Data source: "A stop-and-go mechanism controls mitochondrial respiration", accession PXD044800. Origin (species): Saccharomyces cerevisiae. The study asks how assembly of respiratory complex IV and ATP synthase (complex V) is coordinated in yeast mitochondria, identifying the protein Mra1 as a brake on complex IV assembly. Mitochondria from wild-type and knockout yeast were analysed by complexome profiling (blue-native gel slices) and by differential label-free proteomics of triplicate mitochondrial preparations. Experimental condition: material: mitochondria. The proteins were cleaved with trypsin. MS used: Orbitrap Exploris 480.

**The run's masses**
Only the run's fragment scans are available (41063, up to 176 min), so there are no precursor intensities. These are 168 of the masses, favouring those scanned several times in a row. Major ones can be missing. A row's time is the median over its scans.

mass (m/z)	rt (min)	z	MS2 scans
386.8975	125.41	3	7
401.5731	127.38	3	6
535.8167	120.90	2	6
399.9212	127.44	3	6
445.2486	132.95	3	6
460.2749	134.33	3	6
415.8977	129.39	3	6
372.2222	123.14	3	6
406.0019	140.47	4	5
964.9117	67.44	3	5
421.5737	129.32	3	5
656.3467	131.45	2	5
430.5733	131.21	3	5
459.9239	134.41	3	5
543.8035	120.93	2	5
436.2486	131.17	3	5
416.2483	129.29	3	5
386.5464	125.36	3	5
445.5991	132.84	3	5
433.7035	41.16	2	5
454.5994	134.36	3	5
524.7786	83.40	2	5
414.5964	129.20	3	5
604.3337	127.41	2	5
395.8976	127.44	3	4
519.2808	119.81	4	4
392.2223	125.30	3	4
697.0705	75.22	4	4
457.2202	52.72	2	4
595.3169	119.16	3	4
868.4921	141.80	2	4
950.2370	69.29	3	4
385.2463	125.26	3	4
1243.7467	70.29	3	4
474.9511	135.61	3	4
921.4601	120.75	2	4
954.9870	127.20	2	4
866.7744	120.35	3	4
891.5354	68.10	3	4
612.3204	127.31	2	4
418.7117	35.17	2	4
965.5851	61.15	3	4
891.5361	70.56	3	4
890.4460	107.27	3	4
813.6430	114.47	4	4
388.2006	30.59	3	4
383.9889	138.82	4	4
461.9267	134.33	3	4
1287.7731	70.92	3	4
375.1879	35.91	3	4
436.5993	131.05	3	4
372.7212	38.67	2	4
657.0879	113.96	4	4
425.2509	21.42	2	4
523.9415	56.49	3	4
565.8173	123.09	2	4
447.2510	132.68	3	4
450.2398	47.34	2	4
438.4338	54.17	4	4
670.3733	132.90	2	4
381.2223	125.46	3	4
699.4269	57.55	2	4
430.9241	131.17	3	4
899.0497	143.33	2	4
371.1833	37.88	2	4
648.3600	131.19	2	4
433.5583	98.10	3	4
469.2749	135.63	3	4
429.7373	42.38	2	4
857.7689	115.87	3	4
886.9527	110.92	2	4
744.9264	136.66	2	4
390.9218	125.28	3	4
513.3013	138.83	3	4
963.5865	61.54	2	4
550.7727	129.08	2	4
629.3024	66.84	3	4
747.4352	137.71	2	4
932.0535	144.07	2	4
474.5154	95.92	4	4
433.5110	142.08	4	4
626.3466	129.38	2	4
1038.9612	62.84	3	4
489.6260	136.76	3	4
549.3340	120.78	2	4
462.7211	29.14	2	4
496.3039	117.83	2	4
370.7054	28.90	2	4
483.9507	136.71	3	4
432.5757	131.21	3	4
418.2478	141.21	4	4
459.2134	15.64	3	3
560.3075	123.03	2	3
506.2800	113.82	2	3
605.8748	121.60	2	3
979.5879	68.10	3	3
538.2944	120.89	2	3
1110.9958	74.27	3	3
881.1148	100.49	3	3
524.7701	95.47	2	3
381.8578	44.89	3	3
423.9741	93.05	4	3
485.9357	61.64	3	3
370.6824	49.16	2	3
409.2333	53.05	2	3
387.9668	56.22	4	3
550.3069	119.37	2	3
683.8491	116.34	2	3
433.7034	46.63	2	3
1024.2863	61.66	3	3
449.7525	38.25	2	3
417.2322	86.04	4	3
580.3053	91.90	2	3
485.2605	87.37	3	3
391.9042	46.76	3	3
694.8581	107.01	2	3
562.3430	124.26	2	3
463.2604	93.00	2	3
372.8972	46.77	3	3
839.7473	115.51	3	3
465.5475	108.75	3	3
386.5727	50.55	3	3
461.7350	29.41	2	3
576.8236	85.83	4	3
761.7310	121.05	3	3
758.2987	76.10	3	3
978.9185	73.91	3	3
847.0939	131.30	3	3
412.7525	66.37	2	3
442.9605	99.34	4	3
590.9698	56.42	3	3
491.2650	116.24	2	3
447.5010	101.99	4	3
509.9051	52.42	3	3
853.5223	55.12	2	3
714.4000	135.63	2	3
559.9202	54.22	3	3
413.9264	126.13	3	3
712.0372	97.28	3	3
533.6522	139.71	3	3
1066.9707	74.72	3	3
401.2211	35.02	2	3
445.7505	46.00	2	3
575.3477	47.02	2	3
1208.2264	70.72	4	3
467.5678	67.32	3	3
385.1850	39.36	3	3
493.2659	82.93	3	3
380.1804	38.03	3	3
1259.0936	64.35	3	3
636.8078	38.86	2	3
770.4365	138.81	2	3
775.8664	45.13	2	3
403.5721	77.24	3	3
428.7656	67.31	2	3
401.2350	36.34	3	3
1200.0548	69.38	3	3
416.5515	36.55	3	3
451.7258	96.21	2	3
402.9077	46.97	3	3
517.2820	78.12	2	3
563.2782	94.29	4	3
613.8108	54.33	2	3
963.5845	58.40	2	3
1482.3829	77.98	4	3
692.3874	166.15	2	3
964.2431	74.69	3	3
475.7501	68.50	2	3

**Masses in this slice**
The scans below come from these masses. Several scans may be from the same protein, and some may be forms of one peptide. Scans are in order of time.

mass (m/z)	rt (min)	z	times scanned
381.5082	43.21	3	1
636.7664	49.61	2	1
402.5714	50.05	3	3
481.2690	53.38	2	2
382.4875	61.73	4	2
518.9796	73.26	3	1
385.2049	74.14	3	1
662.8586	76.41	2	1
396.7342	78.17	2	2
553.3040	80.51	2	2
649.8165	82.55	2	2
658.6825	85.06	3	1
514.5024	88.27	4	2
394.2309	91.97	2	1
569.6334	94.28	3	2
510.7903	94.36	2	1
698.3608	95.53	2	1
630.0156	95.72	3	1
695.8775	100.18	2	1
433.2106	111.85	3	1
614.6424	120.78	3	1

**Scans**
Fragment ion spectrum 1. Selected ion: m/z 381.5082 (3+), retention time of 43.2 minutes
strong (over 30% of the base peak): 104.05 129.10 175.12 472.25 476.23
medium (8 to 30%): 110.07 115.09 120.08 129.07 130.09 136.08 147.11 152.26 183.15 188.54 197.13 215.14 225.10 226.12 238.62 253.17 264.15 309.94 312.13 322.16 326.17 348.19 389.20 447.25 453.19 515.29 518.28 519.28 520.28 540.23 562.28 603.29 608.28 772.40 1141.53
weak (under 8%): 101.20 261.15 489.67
Match: IRSDMSMM[Oxidation]R [probable]
From: Cytochrome b-c1 complex subunit 1, mitochondrial (COR1, P07256)
Labelled peaks:
175.12	y1
322.16	y2
453.19	y3
540.23	y4
472.25	b4
603.29	b5
389.20	y3-CH4SO
253.17	b2-NH3
104.05	immonium M

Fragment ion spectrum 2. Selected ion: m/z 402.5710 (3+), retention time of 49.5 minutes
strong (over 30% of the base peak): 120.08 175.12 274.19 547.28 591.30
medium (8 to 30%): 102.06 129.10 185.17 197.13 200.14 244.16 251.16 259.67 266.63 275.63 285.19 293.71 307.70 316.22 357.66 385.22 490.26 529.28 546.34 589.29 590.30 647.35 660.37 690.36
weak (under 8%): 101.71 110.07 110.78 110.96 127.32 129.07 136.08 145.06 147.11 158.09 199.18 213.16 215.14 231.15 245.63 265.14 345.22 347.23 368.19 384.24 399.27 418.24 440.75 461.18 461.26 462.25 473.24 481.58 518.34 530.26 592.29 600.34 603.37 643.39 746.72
Match: KKAAFLGSEVR [secure]
From: Cytochrome b-c1 complex subunit 1, mitochondrial (COR1, P07256)
Labelled peaks:
175.12	y1
274.19	y2
490.26	y4
245.63	y4²⁺
547.28	y5
660.37	y6
129.10	b2²⁺
399.27	b4
200.14	b4²⁺
546.34	b5
158.09	y1-NH3
385.22	y3-H2O
529.28	y5-H2O
530.26	y5-NH3
265.14	y5-H2O²⁺
145.06	int GS
418.24	int KAAF
102.06	immonium E
120.08	immonium F

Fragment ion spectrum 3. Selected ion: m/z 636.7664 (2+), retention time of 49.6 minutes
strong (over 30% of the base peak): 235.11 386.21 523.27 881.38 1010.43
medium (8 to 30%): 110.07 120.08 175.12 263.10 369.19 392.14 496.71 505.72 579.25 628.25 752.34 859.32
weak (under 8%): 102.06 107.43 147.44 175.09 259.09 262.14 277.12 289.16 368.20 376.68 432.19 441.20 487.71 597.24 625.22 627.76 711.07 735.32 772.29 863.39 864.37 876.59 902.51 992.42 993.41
Match: DFEENDHPNR [secure]
From: Cytochrome b-c1 complex subunit 1, mitochondrial (COR1, P07256)
Labelled peaks:
175.12	y1
289.16	y2
386.21	y3
523.27	y4
752.34	y6
376.68	y6²⁺
881.38	y7
441.20	y7²⁺
1010.43	y8
505.72	y8²⁺
579.25	y9²⁺
263.10	b2
392.14	b3
368.20	y3-H2O
369.19	y3-NH3
735.32	y6-NH3
863.39	y7-H2O
864.37	y7-NH3
432.19	y7-H2O²⁺
992.42	y8-H2O
993.41	y8-NH3
496.71	y8-H2O²⁺
235.11	a2
627.76	prec-H2O²⁺
628.25	prec-NH3²⁺
259.09	int EE
277.12	int FE
102.06	immonium E
110.07	immonium H
120.08	immonium F

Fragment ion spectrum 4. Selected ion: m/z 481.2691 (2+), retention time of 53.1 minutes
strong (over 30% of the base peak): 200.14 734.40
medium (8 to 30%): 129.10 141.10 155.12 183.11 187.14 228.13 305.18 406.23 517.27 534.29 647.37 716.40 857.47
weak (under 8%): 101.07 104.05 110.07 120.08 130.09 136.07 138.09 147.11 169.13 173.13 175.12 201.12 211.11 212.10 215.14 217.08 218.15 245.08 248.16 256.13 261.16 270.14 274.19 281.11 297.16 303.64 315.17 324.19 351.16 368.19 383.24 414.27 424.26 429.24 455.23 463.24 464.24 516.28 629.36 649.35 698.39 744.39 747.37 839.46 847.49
Match: NLSLQTGTK [secure]
From: Cytochrome b-c1 complex subunit 1, mitochondrial (COR1, P07256)
Labelled peaks:
147.11	y1
248.16	y2
305.18	y3
406.23	y4
534.29	y5
647.37	y6
324.19	y6²⁺
734.40	y7
847.49	y8
228.13	b2
315.17	b3
129.10	y1-H2O
130.09	y1-NH3
516.28	y5-H2O
517.27	y5-NH3
629.36	y6-H2O
716.40	y7-H2O
211.11	b2-NH3
297.16	b3-H2O
200.14	a2
173.13	int LS-CO
183.11	int LS-H2O
201.12	int LS
101.07	immonium Q

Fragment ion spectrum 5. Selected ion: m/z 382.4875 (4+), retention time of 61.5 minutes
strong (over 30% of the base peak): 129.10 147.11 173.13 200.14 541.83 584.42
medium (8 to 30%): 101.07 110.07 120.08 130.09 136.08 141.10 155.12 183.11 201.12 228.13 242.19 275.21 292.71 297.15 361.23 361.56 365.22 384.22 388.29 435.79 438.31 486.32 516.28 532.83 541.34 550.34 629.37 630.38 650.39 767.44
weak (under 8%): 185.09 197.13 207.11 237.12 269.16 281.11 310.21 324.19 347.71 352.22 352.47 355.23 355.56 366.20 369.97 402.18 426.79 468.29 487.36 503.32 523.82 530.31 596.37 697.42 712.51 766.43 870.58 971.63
Compared with scan 4, this peptide measures about 565.40 Da heavier. Recurring here: that scan's b2 and y1. Moved by the same mass: scan 4's y3 to 870.58 (y8 here), y4 to 971.63 (y9 here).
Match: NLSLQTGTKPVLKK [secure]
From: Cytochrome b-c1 complex subunit 1, mitochondrial (COR1, P07256)
Labelled peaks:
147.11	y1
275.21	y2
388.29	y3
487.36	y4
584.42	y5
292.71	y5²⁺
712.51	y6
870.58	y8
435.79	y8²⁺
971.63	y9
486.32	y9²⁺
550.34	y10²⁺
228.13	b2
129.10	y1-H2O
130.09	y1-NH3
426.79	y8-H2O²⁺
541.34	y10-H2O²⁺
541.83	y10-NH3²⁺
297.15	b3-H2O
200.14	a2
310.21	int PVL
438.31	int KPVL
101.07	immonium Q

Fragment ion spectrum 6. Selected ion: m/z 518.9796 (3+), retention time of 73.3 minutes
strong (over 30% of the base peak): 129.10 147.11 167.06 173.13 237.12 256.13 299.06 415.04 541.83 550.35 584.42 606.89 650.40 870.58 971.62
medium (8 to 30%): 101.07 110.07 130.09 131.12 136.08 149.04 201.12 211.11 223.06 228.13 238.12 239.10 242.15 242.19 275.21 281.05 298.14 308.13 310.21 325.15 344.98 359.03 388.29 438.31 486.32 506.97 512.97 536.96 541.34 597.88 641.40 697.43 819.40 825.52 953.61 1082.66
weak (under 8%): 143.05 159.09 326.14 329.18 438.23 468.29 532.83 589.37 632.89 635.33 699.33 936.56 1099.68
Against scan 5, the neutral mass is about 28.00 Da heavier. The peaks in common include that scan's y1, y2, y3, y5, y8, y9, y9²⁺ and y10²⁺. Moved by the same mass: that scan's b2 to 256.13.
Match: [Formyl]-NLSLQTGTKPVLKK [favoured]
From: Cytochrome b-c1 complex subunit 1, mitochondrial (COR1, P07256), if the peptide is right
Labelled peaks:
147.11	y1
275.21	y2
388.29	y3
584.42	y5
870.58	y8
971.62	y9
486.32	y9²⁺
1099.68	y10
550.35	y10²⁺
606.89	y11²⁺
650.40	y12²⁺
143.05	b1
256.13	b2
129.10	y1-H2O
130.09	y1-NH3
953.61	y9-H2O
1082.66	y10-NH3
541.34	y10-H2O²⁺
541.83	y10-NH3²⁺
597.88	y11-H2O²⁺
641.40	y12-H2O²⁺
238.12	b2-H2O
325.15	b3-H2O
326.14	b3-NH3
438.23	b4-H2O
228.13	a2
512.97	prec-H2O³⁺
173.13	int LS-CO
201.12	int LS
242.15	int LQ
242.19	int LK
310.21	int PVL
329.18	int SLQ
438.31	int KPVL
101.07	immonium Q

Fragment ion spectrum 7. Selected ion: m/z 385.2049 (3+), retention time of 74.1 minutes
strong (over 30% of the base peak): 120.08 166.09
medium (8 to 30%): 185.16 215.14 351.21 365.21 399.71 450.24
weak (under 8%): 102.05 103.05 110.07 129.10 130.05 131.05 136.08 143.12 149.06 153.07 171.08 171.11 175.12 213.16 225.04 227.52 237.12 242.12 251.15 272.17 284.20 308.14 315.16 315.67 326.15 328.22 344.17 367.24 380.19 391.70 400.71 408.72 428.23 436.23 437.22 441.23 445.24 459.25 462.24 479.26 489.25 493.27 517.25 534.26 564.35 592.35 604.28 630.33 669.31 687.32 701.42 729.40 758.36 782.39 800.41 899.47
Match: VLEHLHSTAF [secure]
From: Cytochrome b-c1 complex subunit 1, mitochondrial (COR1, P07256)
Labelled peaks:
166.09	y1
237.12	y2
213.16	b2
479.26	b4
592.35	b5
729.40	b6
365.21	b6²⁺
408.72	b7²⁺
459.25	b8²⁺
399.71	b7-H2O²⁺
899.47	b8-H2O
450.24	b8-H2O²⁺
185.16	a2
564.35	a5
251.15	int HL
380.19	int LEH
493.27	int LEHL
517.25	int EHLH
102.05	immonium E
110.07	immonium H
120.08	immonium F

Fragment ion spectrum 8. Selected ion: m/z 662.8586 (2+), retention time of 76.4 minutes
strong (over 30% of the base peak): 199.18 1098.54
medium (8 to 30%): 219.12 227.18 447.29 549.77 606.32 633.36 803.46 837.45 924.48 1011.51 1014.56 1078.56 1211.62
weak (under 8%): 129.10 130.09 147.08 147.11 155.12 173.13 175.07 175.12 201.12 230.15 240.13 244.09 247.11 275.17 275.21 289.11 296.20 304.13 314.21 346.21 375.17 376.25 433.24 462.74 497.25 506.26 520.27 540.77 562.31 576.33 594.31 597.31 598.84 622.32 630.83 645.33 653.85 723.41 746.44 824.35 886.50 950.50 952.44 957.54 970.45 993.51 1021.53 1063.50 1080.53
Match: LLSSSNFEATKK [secure]
From: Cytochrome b-c1 complex subunit 1, mitochondrial (COR1, P07256)
Labelled peaks:
147.11	y1
275.21	y2
376.25	y3
447.29	y4
576.33	y5
837.45	y7
924.48	y8
462.74	y8²⁺
1011.51	y9
506.26	y9²⁺
1098.54	y10
549.77	y10²⁺
1211.62	y11
606.32	y11²⁺
227.18	b2
314.21	b3
129.10	y1-H2O
130.09	y1-NH3
497.25	y9-H2O²⁺
1080.53	y10-H2O
540.77	y10-H2O²⁺
597.31	y11-H2O²⁺
296.20	b3-H2O
199.18	a2
653.85	prec-H2O²⁺
147.08	int SS-CO
173.13	int LS-CO
175.07	int SS
201.12	int LS
230.15	int TK
289.11	int SSN

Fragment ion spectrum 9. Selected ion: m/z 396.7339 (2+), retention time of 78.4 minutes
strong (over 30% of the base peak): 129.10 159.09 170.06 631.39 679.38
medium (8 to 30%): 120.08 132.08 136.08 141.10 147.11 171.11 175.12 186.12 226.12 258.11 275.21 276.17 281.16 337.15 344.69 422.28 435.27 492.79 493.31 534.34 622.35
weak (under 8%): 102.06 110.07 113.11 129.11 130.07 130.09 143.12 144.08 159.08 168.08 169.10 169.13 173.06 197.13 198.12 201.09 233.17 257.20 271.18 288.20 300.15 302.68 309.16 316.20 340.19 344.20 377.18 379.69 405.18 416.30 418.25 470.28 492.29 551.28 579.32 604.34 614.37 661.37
Match: LGEAFKK [secure]
From: Cytochrome b-c1 complex subunit 1, mitochondrial (COR1, P07256)
Labelled peaks:
147.11	y1
275.21	y2
422.28	y3
493.31	y4
622.35	y5
679.38	y6
340.19	y6²⁺
171.11	b2
300.15	b3
129.10	y1-H2O
130.09	y1-NH3
257.20	y2-H2O
604.34	y5-H2O
302.68	y5-H2O²⁺
661.37	y6-H2O
143.12	a2
258.11	int GEA
405.18	int GEAF
102.06	immonium E
120.08	immonium F

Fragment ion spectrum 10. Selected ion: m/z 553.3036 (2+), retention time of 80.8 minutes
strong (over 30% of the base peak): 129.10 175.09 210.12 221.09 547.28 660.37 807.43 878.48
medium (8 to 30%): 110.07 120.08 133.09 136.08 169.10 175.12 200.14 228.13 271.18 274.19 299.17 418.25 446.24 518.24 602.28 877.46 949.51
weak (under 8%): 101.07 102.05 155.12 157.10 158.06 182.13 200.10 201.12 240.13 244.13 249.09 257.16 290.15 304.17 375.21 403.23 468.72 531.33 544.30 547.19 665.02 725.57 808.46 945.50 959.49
Relative to scan 2, this peptide measures about 100.10 Da lighter. The peaks in common include that scan's y1, y2, y5 and y6. Moved by the same mass: that scan's b4 to 299.17 (b3 here), b5 to 446.24 (b4 here).
Match: [Formyl]-KAAFLGSEVR [favoured] / K[Formyl]AAFLGSEVR [outside chance]
The doubt is over which residue is modified.
From: Cytochrome b-c1 complex subunit 1, mitochondrial (COR1, P07256)
Labelled peaks (first sequence):
175.12	y1
274.19	y2
403.23	y3
547.28	y5
660.37	y6
807.43	y7
878.48	y8
949.51	y9
157.10	b1
228.13	b2
299.17	b3
446.24	b4
257.16	y2-NH3
210.12	b2-H2O
129.10	a1
200.14	a2
271.18	a3
418.25	a4
544.30	prec-H2O²⁺
290.15	int AAF
102.05	immonium E
120.08	immonium F

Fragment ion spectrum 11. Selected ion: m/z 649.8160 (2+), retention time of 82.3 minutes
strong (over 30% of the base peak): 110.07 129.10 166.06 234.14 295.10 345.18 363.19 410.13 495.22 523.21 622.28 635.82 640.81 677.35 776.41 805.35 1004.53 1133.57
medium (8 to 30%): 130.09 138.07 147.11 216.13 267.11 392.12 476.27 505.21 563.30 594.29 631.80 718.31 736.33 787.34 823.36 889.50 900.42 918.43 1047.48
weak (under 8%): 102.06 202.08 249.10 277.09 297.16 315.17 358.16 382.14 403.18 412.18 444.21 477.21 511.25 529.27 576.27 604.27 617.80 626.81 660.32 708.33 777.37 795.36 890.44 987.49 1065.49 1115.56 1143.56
Match: [Formyl]-HEDLVNSIESK [probable]
From: Cytochrome b-c1 complex subunit 1, mitochondrial (COR1, P07256)
Labelled peaks:
147.11	y1
234.14	y2
363.19	y3
476.27	y4
563.30	y5
677.35	y6
776.41	y7
889.50	y8
1004.53	y9
1133.57	y10
166.06	b1
295.10	b2
410.13	b3
523.21	b4
622.28	b5
736.33	b6
823.36	b7
412.18	b7²⁺
1065.49	b9
129.10	y1-H2O
130.09	y1-NH3
216.13	y2-H2O
345.18	y3-H2O
660.32	y6-NH3
987.49	y9-NH3
1115.56	y10-H2O
277.09	b2-H2O
392.12	b3-H2O
505.21	b4-H2O
604.27	b5-H2O
718.31	b6-H2O
805.35	b7-H2O
403.18	b7-H2O²⁺
918.43	b8-H2O
1047.48	b9-H2O
138.07	a1
267.11	a2
382.14	a3
495.22	a4
594.29	a5
708.33	a6
795.36	a7
640.81	prec-H2O²⁺
202.08	int NS
297.16	int NSI-H2O
315.17	int NSI
358.16	int EDL
444.21	int NSIE
102.06	immonium E
110.07	immonium H

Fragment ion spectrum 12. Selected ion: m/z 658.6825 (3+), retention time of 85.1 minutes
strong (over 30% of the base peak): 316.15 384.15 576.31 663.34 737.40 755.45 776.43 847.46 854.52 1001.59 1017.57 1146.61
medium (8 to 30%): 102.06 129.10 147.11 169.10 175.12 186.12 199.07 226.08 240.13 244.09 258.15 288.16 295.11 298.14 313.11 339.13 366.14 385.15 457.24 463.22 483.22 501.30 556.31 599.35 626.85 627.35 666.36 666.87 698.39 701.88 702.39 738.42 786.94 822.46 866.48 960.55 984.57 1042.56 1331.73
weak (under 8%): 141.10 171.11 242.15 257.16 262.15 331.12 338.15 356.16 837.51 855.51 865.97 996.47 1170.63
Match: ENSAVAAK[Carbamidomethyl]EGLALSSNISR [probable]
From: Cytochrome b-c1 complex subunit 1, mitochondrial (COR1, P07256)
Labelled peaks:
175.12	y1
262.15	y2
576.31	y5
663.34	y6
776.43	y7
847.46	y8
960.55	y9
1017.57	y10
1146.61	y11
1331.73	y12
666.36	y12²⁺
701.88	y13²⁺
737.40	y14²⁺
786.94	y15²⁺
822.46	y16²⁺
865.97	y17²⁺
244.09	b2
331.12	b3
226.08	b2-H2O
313.11	b3-H2O
384.15	b4-H2O
483.22	b5-H2O
996.47	b10-H2O
102.06	a1
171.11	int AV
240.13	int SAV-H2O
242.15	int AVA
257.16	int AK[Carbamidomethyl]
258.15	int SAV
288.16	int LSS
457.24	int AAK[Carbamidomethyl]E
702.39	y13²⁺ isotope
866.48	y17²⁺ isotope

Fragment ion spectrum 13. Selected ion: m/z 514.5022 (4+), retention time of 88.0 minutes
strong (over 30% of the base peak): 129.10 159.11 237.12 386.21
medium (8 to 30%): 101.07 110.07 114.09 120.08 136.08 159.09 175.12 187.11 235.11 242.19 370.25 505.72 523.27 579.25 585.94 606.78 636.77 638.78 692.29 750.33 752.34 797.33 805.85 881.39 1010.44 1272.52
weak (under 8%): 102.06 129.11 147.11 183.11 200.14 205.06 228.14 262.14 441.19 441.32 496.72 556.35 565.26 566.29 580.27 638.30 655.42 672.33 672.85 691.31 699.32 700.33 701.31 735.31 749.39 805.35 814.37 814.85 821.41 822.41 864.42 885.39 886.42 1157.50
Compared with scan 3, the neutral mass is about 782.46 Da heavier. The peaks in common include that scan's y3, y4, y6, y7, y7²⁺, y8, y8²⁺ and y9²⁺.
Match: SVLKQVQDFEENDHPNR [secure]
From: Cytochrome b-c1 complex subunit 1, mitochondrial (COR1, P07256)
Labelled peaks:
175.12	y1
386.21	y3
523.27	y4
262.14	y4²⁺
638.30	y5
752.34	y6
881.39	y7
441.19	y7²⁺
1010.44	y8
505.72	y8²⁺
1157.50	y9
579.25	y9²⁺
1272.52	y10
636.77	y10²⁺
750.33	y12²⁺
814.37	y13²⁺
585.94	y14³⁺
187.11	b2
556.35	b5
655.42	b6
735.31	y6-NH3
496.72	y8-H2O²⁺
692.29	y11-NH3²⁺
805.35	y13-H2O²⁺
805.85	y13-NH3²⁺
159.11	a2
200.14	int QV-CO
228.14	int QV
242.19	int LK
370.25	int LKQ
101.07	immonium Q
102.06	immonium E
110.07	immonium H
120.08	immonium F
129.11	immonium R

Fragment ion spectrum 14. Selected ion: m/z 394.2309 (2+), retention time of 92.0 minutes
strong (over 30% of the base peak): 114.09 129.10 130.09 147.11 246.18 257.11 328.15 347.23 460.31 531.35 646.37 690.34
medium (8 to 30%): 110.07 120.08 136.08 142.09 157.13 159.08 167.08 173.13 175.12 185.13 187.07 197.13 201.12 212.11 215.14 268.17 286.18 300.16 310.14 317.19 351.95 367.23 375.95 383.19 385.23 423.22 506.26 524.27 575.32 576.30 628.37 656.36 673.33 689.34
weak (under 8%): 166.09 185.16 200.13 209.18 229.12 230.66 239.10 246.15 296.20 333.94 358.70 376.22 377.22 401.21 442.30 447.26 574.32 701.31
Match: [Formyl]-IDAITVK [probable]
From: Cytochrome b-c1 complex subunit 1, mitochondrial (COR1, P07256)
Labelled peaks:
147.11	y1
246.18	y2
347.23	y3
460.31	y4
230.66	y4²⁺
531.35	y5
646.37	y6
142.09	b1
257.11	b2
328.15	b3
129.10	y1-H2O
130.09	y1-NH3
442.30	y4-H2O
628.37	y6-H2O
239.10	b2-H2O
310.14	b3-H2O
423.22	b4-H2O
524.27	b5-H2O
114.09	a1
229.12	a2
300.16	a3
385.23	prec-H2O²⁺
157.13	int AI-CO
159.08	int DA-CO
173.13	int TV-CO
185.13	int AI
187.07	int DA
197.13	int IT-H2O
201.12	int TV
215.14	int IT
268.17	int AIT-H2O
286.18	int AIT

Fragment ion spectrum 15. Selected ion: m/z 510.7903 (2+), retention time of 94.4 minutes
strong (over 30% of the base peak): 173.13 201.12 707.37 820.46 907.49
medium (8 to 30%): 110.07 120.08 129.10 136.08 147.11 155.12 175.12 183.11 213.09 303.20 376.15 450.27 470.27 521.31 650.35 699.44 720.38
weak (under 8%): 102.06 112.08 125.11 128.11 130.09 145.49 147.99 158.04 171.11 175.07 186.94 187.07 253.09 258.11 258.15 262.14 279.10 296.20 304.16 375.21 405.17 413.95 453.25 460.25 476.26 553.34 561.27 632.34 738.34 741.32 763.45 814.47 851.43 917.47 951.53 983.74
Match: LSLGEAFK[Formyl]K [probable]
From: Cytochrome b-c1 complex subunit 1, mitochondrial (COR1, P07256)
Labelled peaks:
147.11	y1
303.20	y2
450.27	y3
521.31	y4
650.35	y5
707.37	y6
820.46	y7
907.49	y8
201.12	b2
129.10	y1-H2O
130.09	y1-NH3
632.34	y5-H2O
183.11	b2-H2O
296.20	b3-H2O
173.13	a2
171.11	int LG
187.07	int GE
258.11	int GEA
258.15	int SLG
304.16	int FK[Formyl]
102.06	immonium E
120.08	immonium F

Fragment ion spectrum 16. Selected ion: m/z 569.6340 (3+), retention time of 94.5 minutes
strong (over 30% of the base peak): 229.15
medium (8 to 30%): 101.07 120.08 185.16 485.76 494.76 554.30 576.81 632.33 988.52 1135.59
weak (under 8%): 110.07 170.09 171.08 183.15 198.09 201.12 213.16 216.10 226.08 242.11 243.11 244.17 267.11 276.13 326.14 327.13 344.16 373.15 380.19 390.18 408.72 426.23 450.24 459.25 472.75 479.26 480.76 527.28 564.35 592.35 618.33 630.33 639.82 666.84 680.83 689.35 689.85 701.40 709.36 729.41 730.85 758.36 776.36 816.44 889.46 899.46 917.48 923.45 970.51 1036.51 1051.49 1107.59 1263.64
Relative to scan 7, the neutral mass is about 553.29 Da heavier. Recurring here: scan 7's b2, b4, b5, b6, b7²⁺ and b8²⁺.
Match: VLEHLHSTAFQNTPL [secure]
From: Cytochrome b-c1 complex subunit 1, mitochondrial (COR1, P07256)
Labelled peaks:
229.15	y2
213.16	b2
479.26	b4
592.35	b5
729.41	b6
816.44	b7
408.72	b7²⁺
917.48	b8
459.25	b8²⁺
988.52	b9
494.76	b9²⁺
1135.59	b10
1263.64	b11
632.33	b11²⁺
689.35	b12²⁺
426.23	y4-H2O
554.30	y5-H2O
450.24	b8-H2O²⁺
970.51	b9-H2O
485.76	b9-H2O²⁺
680.83	b12-NH3²⁺
185.16	a2
564.35	a5
1107.59	a10
198.09	int NT-H2O
216.10	int NT
243.11	int QN
267.11	int EH
276.13	int FQ
326.14	int HST
344.16	int QNT
380.19	int LEH
390.18	int FQN
101.07	immonium Q
110.07	immonium H
120.08	immonium F

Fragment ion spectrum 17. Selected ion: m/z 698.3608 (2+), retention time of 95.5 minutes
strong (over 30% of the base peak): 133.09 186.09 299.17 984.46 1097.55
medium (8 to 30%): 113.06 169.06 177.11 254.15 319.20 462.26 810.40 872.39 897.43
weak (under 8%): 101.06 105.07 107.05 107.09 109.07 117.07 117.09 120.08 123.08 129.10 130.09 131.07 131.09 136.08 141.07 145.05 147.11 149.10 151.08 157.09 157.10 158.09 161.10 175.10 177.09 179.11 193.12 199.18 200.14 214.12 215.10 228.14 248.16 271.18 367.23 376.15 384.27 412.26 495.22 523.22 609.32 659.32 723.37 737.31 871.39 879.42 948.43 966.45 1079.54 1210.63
Match: ANLLSSSNFE[Methyl]ATK [probable]
From: Cytochrome b-c1 complex subunit 1, mitochondrial (COR1, P07256)
Labelled peaks:
147.11	y1
248.16	y2
319.20	y3
462.26	y4
609.32	y5
723.37	y6
810.40	y7
897.43	y8
984.46	y9
1097.55	y10
1210.63	y11
186.09	b2
299.17	b3
412.26	b4
129.10	y1-H2O
130.09	y1-NH3
879.42	y8-H2O
966.45	y9-H2O
1079.54	y10-H2O
169.06	b2-NH3
158.09	a2
271.18	a3
200.14	int NL-CO
215.10	int E[Methyl]A
228.14	int NL
376.15	int SSSN
120.08	immonium F

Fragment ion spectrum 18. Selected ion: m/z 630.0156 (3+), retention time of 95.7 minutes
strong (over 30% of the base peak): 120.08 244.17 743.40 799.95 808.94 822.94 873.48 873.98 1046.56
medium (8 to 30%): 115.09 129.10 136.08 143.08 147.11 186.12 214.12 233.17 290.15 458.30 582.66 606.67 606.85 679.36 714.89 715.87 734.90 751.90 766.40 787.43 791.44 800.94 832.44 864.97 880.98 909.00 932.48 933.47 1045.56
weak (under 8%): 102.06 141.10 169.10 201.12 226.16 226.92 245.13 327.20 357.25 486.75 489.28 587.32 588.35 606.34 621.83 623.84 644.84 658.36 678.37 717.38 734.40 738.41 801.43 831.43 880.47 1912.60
Match: AAFLGSEVRLRDDTLPK [secure]
From: Cytochrome b-c1 complex subunit 1, mitochondrial (COR1, P07256)
Labelled peaks:
147.11	y1
244.17	y2
357.25	y3
458.30	y4
606.85	y10²⁺
714.89	y12²⁺
743.40	y13²⁺
799.95	y14²⁺
873.48	y15²⁺
582.66	y15³⁺
909.00	y16²⁺
606.34	y16³⁺
143.08	b2
290.15	b3
658.36	b12²⁺
715.87	b13²⁺
766.40	b14²⁺
822.94	b15²⁺
129.10	y1-H2O
226.16	y2-H2O
734.40	y13-H2O²⁺
734.90	y13-NH3²⁺
791.44	y14-NH3²⁺
864.97	y15-NH3²⁺
115.09	a2
102.06	immonium E
120.08	immonium F
873.98	y15²⁺ isotope
Probably mixed in: NVLTNEVSNLR (2+, m/z 629.84): b2 214.12, b3 327.20, y4 489.28, y7 831.43, y8 932.48, y9 1045.56

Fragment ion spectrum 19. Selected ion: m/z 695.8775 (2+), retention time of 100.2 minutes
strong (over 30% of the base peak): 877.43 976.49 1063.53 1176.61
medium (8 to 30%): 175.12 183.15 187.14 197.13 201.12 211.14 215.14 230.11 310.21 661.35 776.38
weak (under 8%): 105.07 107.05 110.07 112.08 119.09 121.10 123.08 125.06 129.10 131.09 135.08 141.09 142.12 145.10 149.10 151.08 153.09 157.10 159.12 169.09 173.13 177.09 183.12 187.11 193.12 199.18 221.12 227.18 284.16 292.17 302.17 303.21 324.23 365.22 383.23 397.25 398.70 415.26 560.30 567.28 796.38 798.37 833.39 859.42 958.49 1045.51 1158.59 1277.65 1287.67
Match: LTISVTDTE[Methyl]VE[Methyl]R [probable]
From: Cytochrome b-c1 complex subunit 1, mitochondrial (COR1, P07256)
Labelled peaks:
175.12	y1
560.30	y4
661.35	y5
776.38	y6
877.43	y7
976.49	y8
1063.53	y9
1176.61	y10
1277.65	y11
215.14	b2
415.26	b4
859.42	y7-H2O
958.49	y8-H2O
1045.51	y9-H2O
1158.59	y10-H2O
197.13	b2-H2O
310.21	b3-H2O
397.25	b4-H2O
187.14	a2
201.12	int IS

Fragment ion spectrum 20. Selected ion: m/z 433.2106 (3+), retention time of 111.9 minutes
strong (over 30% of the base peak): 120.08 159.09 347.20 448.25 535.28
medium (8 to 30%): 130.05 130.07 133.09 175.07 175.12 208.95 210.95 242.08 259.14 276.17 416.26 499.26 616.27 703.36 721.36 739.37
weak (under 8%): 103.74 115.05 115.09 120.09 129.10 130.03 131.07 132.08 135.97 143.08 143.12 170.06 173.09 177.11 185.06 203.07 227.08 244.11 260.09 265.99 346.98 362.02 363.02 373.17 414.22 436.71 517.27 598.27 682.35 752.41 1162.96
Match: DSGLWGFSTATR [secure]
From: Cytochrome b-c1 complex subunit 1, mitochondrial (COR1, P07256)
Labelled peaks:
175.12	y1
276.17	y2
347.20	y3
448.25	y4
535.28	y5
682.35	y6
739.37	y7
203.07	b2
260.09	b3
373.17	b4
616.27	b6
259.14	y2-NH3
517.27	y5-H2O
721.36	y7-H2O
185.06	b2-H2O
242.08	b3-H2O
598.27	b6-H2O
175.07	a2
173.09	int TA
244.11	int WG
414.22	int GLWG
120.08	immonium F
159.09	immonium W

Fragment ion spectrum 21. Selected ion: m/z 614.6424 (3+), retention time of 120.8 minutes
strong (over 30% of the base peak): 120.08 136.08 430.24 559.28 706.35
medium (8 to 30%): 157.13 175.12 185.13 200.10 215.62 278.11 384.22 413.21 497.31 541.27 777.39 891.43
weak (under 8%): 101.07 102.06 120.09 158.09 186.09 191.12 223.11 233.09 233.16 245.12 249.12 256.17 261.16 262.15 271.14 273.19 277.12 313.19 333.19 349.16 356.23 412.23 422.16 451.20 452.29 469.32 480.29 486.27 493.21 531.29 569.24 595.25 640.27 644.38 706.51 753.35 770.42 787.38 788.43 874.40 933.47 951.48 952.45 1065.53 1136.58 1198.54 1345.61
Match: LAAQIFGSYNAFEPASR [secure]
From: Cytochrome b-c1 complex subunit 1, mitochondrial (COR1, P07256)
Labelled peaks:
175.12	y1
262.15	y2
333.19	y3
430.24	y4
215.62	y4²⁺
559.28	y5
706.35	y6
777.39	y7
891.43	y8
1198.54	y11
1345.61	y12
185.13	b2
256.17	b3
384.22	b4
497.31	b5
644.38	b6
788.43	b8
951.48	b9
1065.53	b10
1136.58	b11
158.09	y1-NH3
245.12	y2-NH3
412.23	y4-H2O
413.21	y4-NH3
541.27	y5-H2O
271.14	y5-H2O²⁺
874.40	y8-NH3
480.29	b5-NH3
770.42	b8-H2O
933.47	b9-H2O
157.13	a2
356.23	a4
469.32	a5
186.09	int NA
200.10	int AQ
233.16	int IF-CO
249.12	int FE-CO
261.16	int IF
277.12	int FE
278.11	int YN
313.19	int AQI
101.07	immonium Q
102.06	immonium E
120.08	immonium F
136.08	immonium Y

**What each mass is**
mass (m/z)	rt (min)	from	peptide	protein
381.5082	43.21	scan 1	IRSDMSMM[Oxidation]R	COR1
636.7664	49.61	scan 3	DFEENDHPNR	COR1
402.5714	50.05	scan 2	KKAAFLGSEVR	COR1
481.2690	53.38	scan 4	NLSLQTGTK	COR1
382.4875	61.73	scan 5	NLSLQTGTKPVLKK	COR1
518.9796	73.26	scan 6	[Formyl]-NLSLQTGTKPVLKK (uncertain)	COR1, if the peptide is right
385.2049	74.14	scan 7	VLEHLHSTAF	COR1
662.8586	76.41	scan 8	LLSSSNFEATKK	COR1
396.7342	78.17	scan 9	LGEAFKK	COR1
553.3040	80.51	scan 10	[Formyl]-KAAFLGSEVR (site uncertain)	COR1
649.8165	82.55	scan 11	[Formyl]-HEDLVNSIESK	COR1
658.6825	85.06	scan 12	ENSAVAAK[Carbamidomethyl]EGLALSSNISR	COR1
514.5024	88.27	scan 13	SVLKQVQDFEENDHPNR	COR1
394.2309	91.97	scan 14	[Formyl]-IDAITVK	COR1
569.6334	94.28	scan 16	VLEHLHSTAFQNTPL	COR1
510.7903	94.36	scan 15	LSLGEAFK[Formyl]K	COR1
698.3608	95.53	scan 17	ANLLSSSNFE[Methyl]ATK	COR1
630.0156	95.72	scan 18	AAFLGSEVRLRDDTLPK	COR1
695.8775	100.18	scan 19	LTISVTDTE[Methyl]VE[Methyl]R	COR1
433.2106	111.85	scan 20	DSGLWGFSTATR	COR1
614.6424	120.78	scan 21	LAAQIFGSYNAFEPASR	COR1

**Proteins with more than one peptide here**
- Scans 1, 2, 3, 4, 5, 7, 8, 9, 10, 11, 12, 13, 14, 15, 16, 17, 18, 19, 20 and 21: 20 peptides of Cytochrome b-c1 complex subunit 1, mitochondrial (COR1, P07256). These scans cover residues 81-99, 129-174, 216-258, 280-296, 324-335, 354-365, 401-416 and 448-456 of its 457 residues. Scan 6 may belong here too.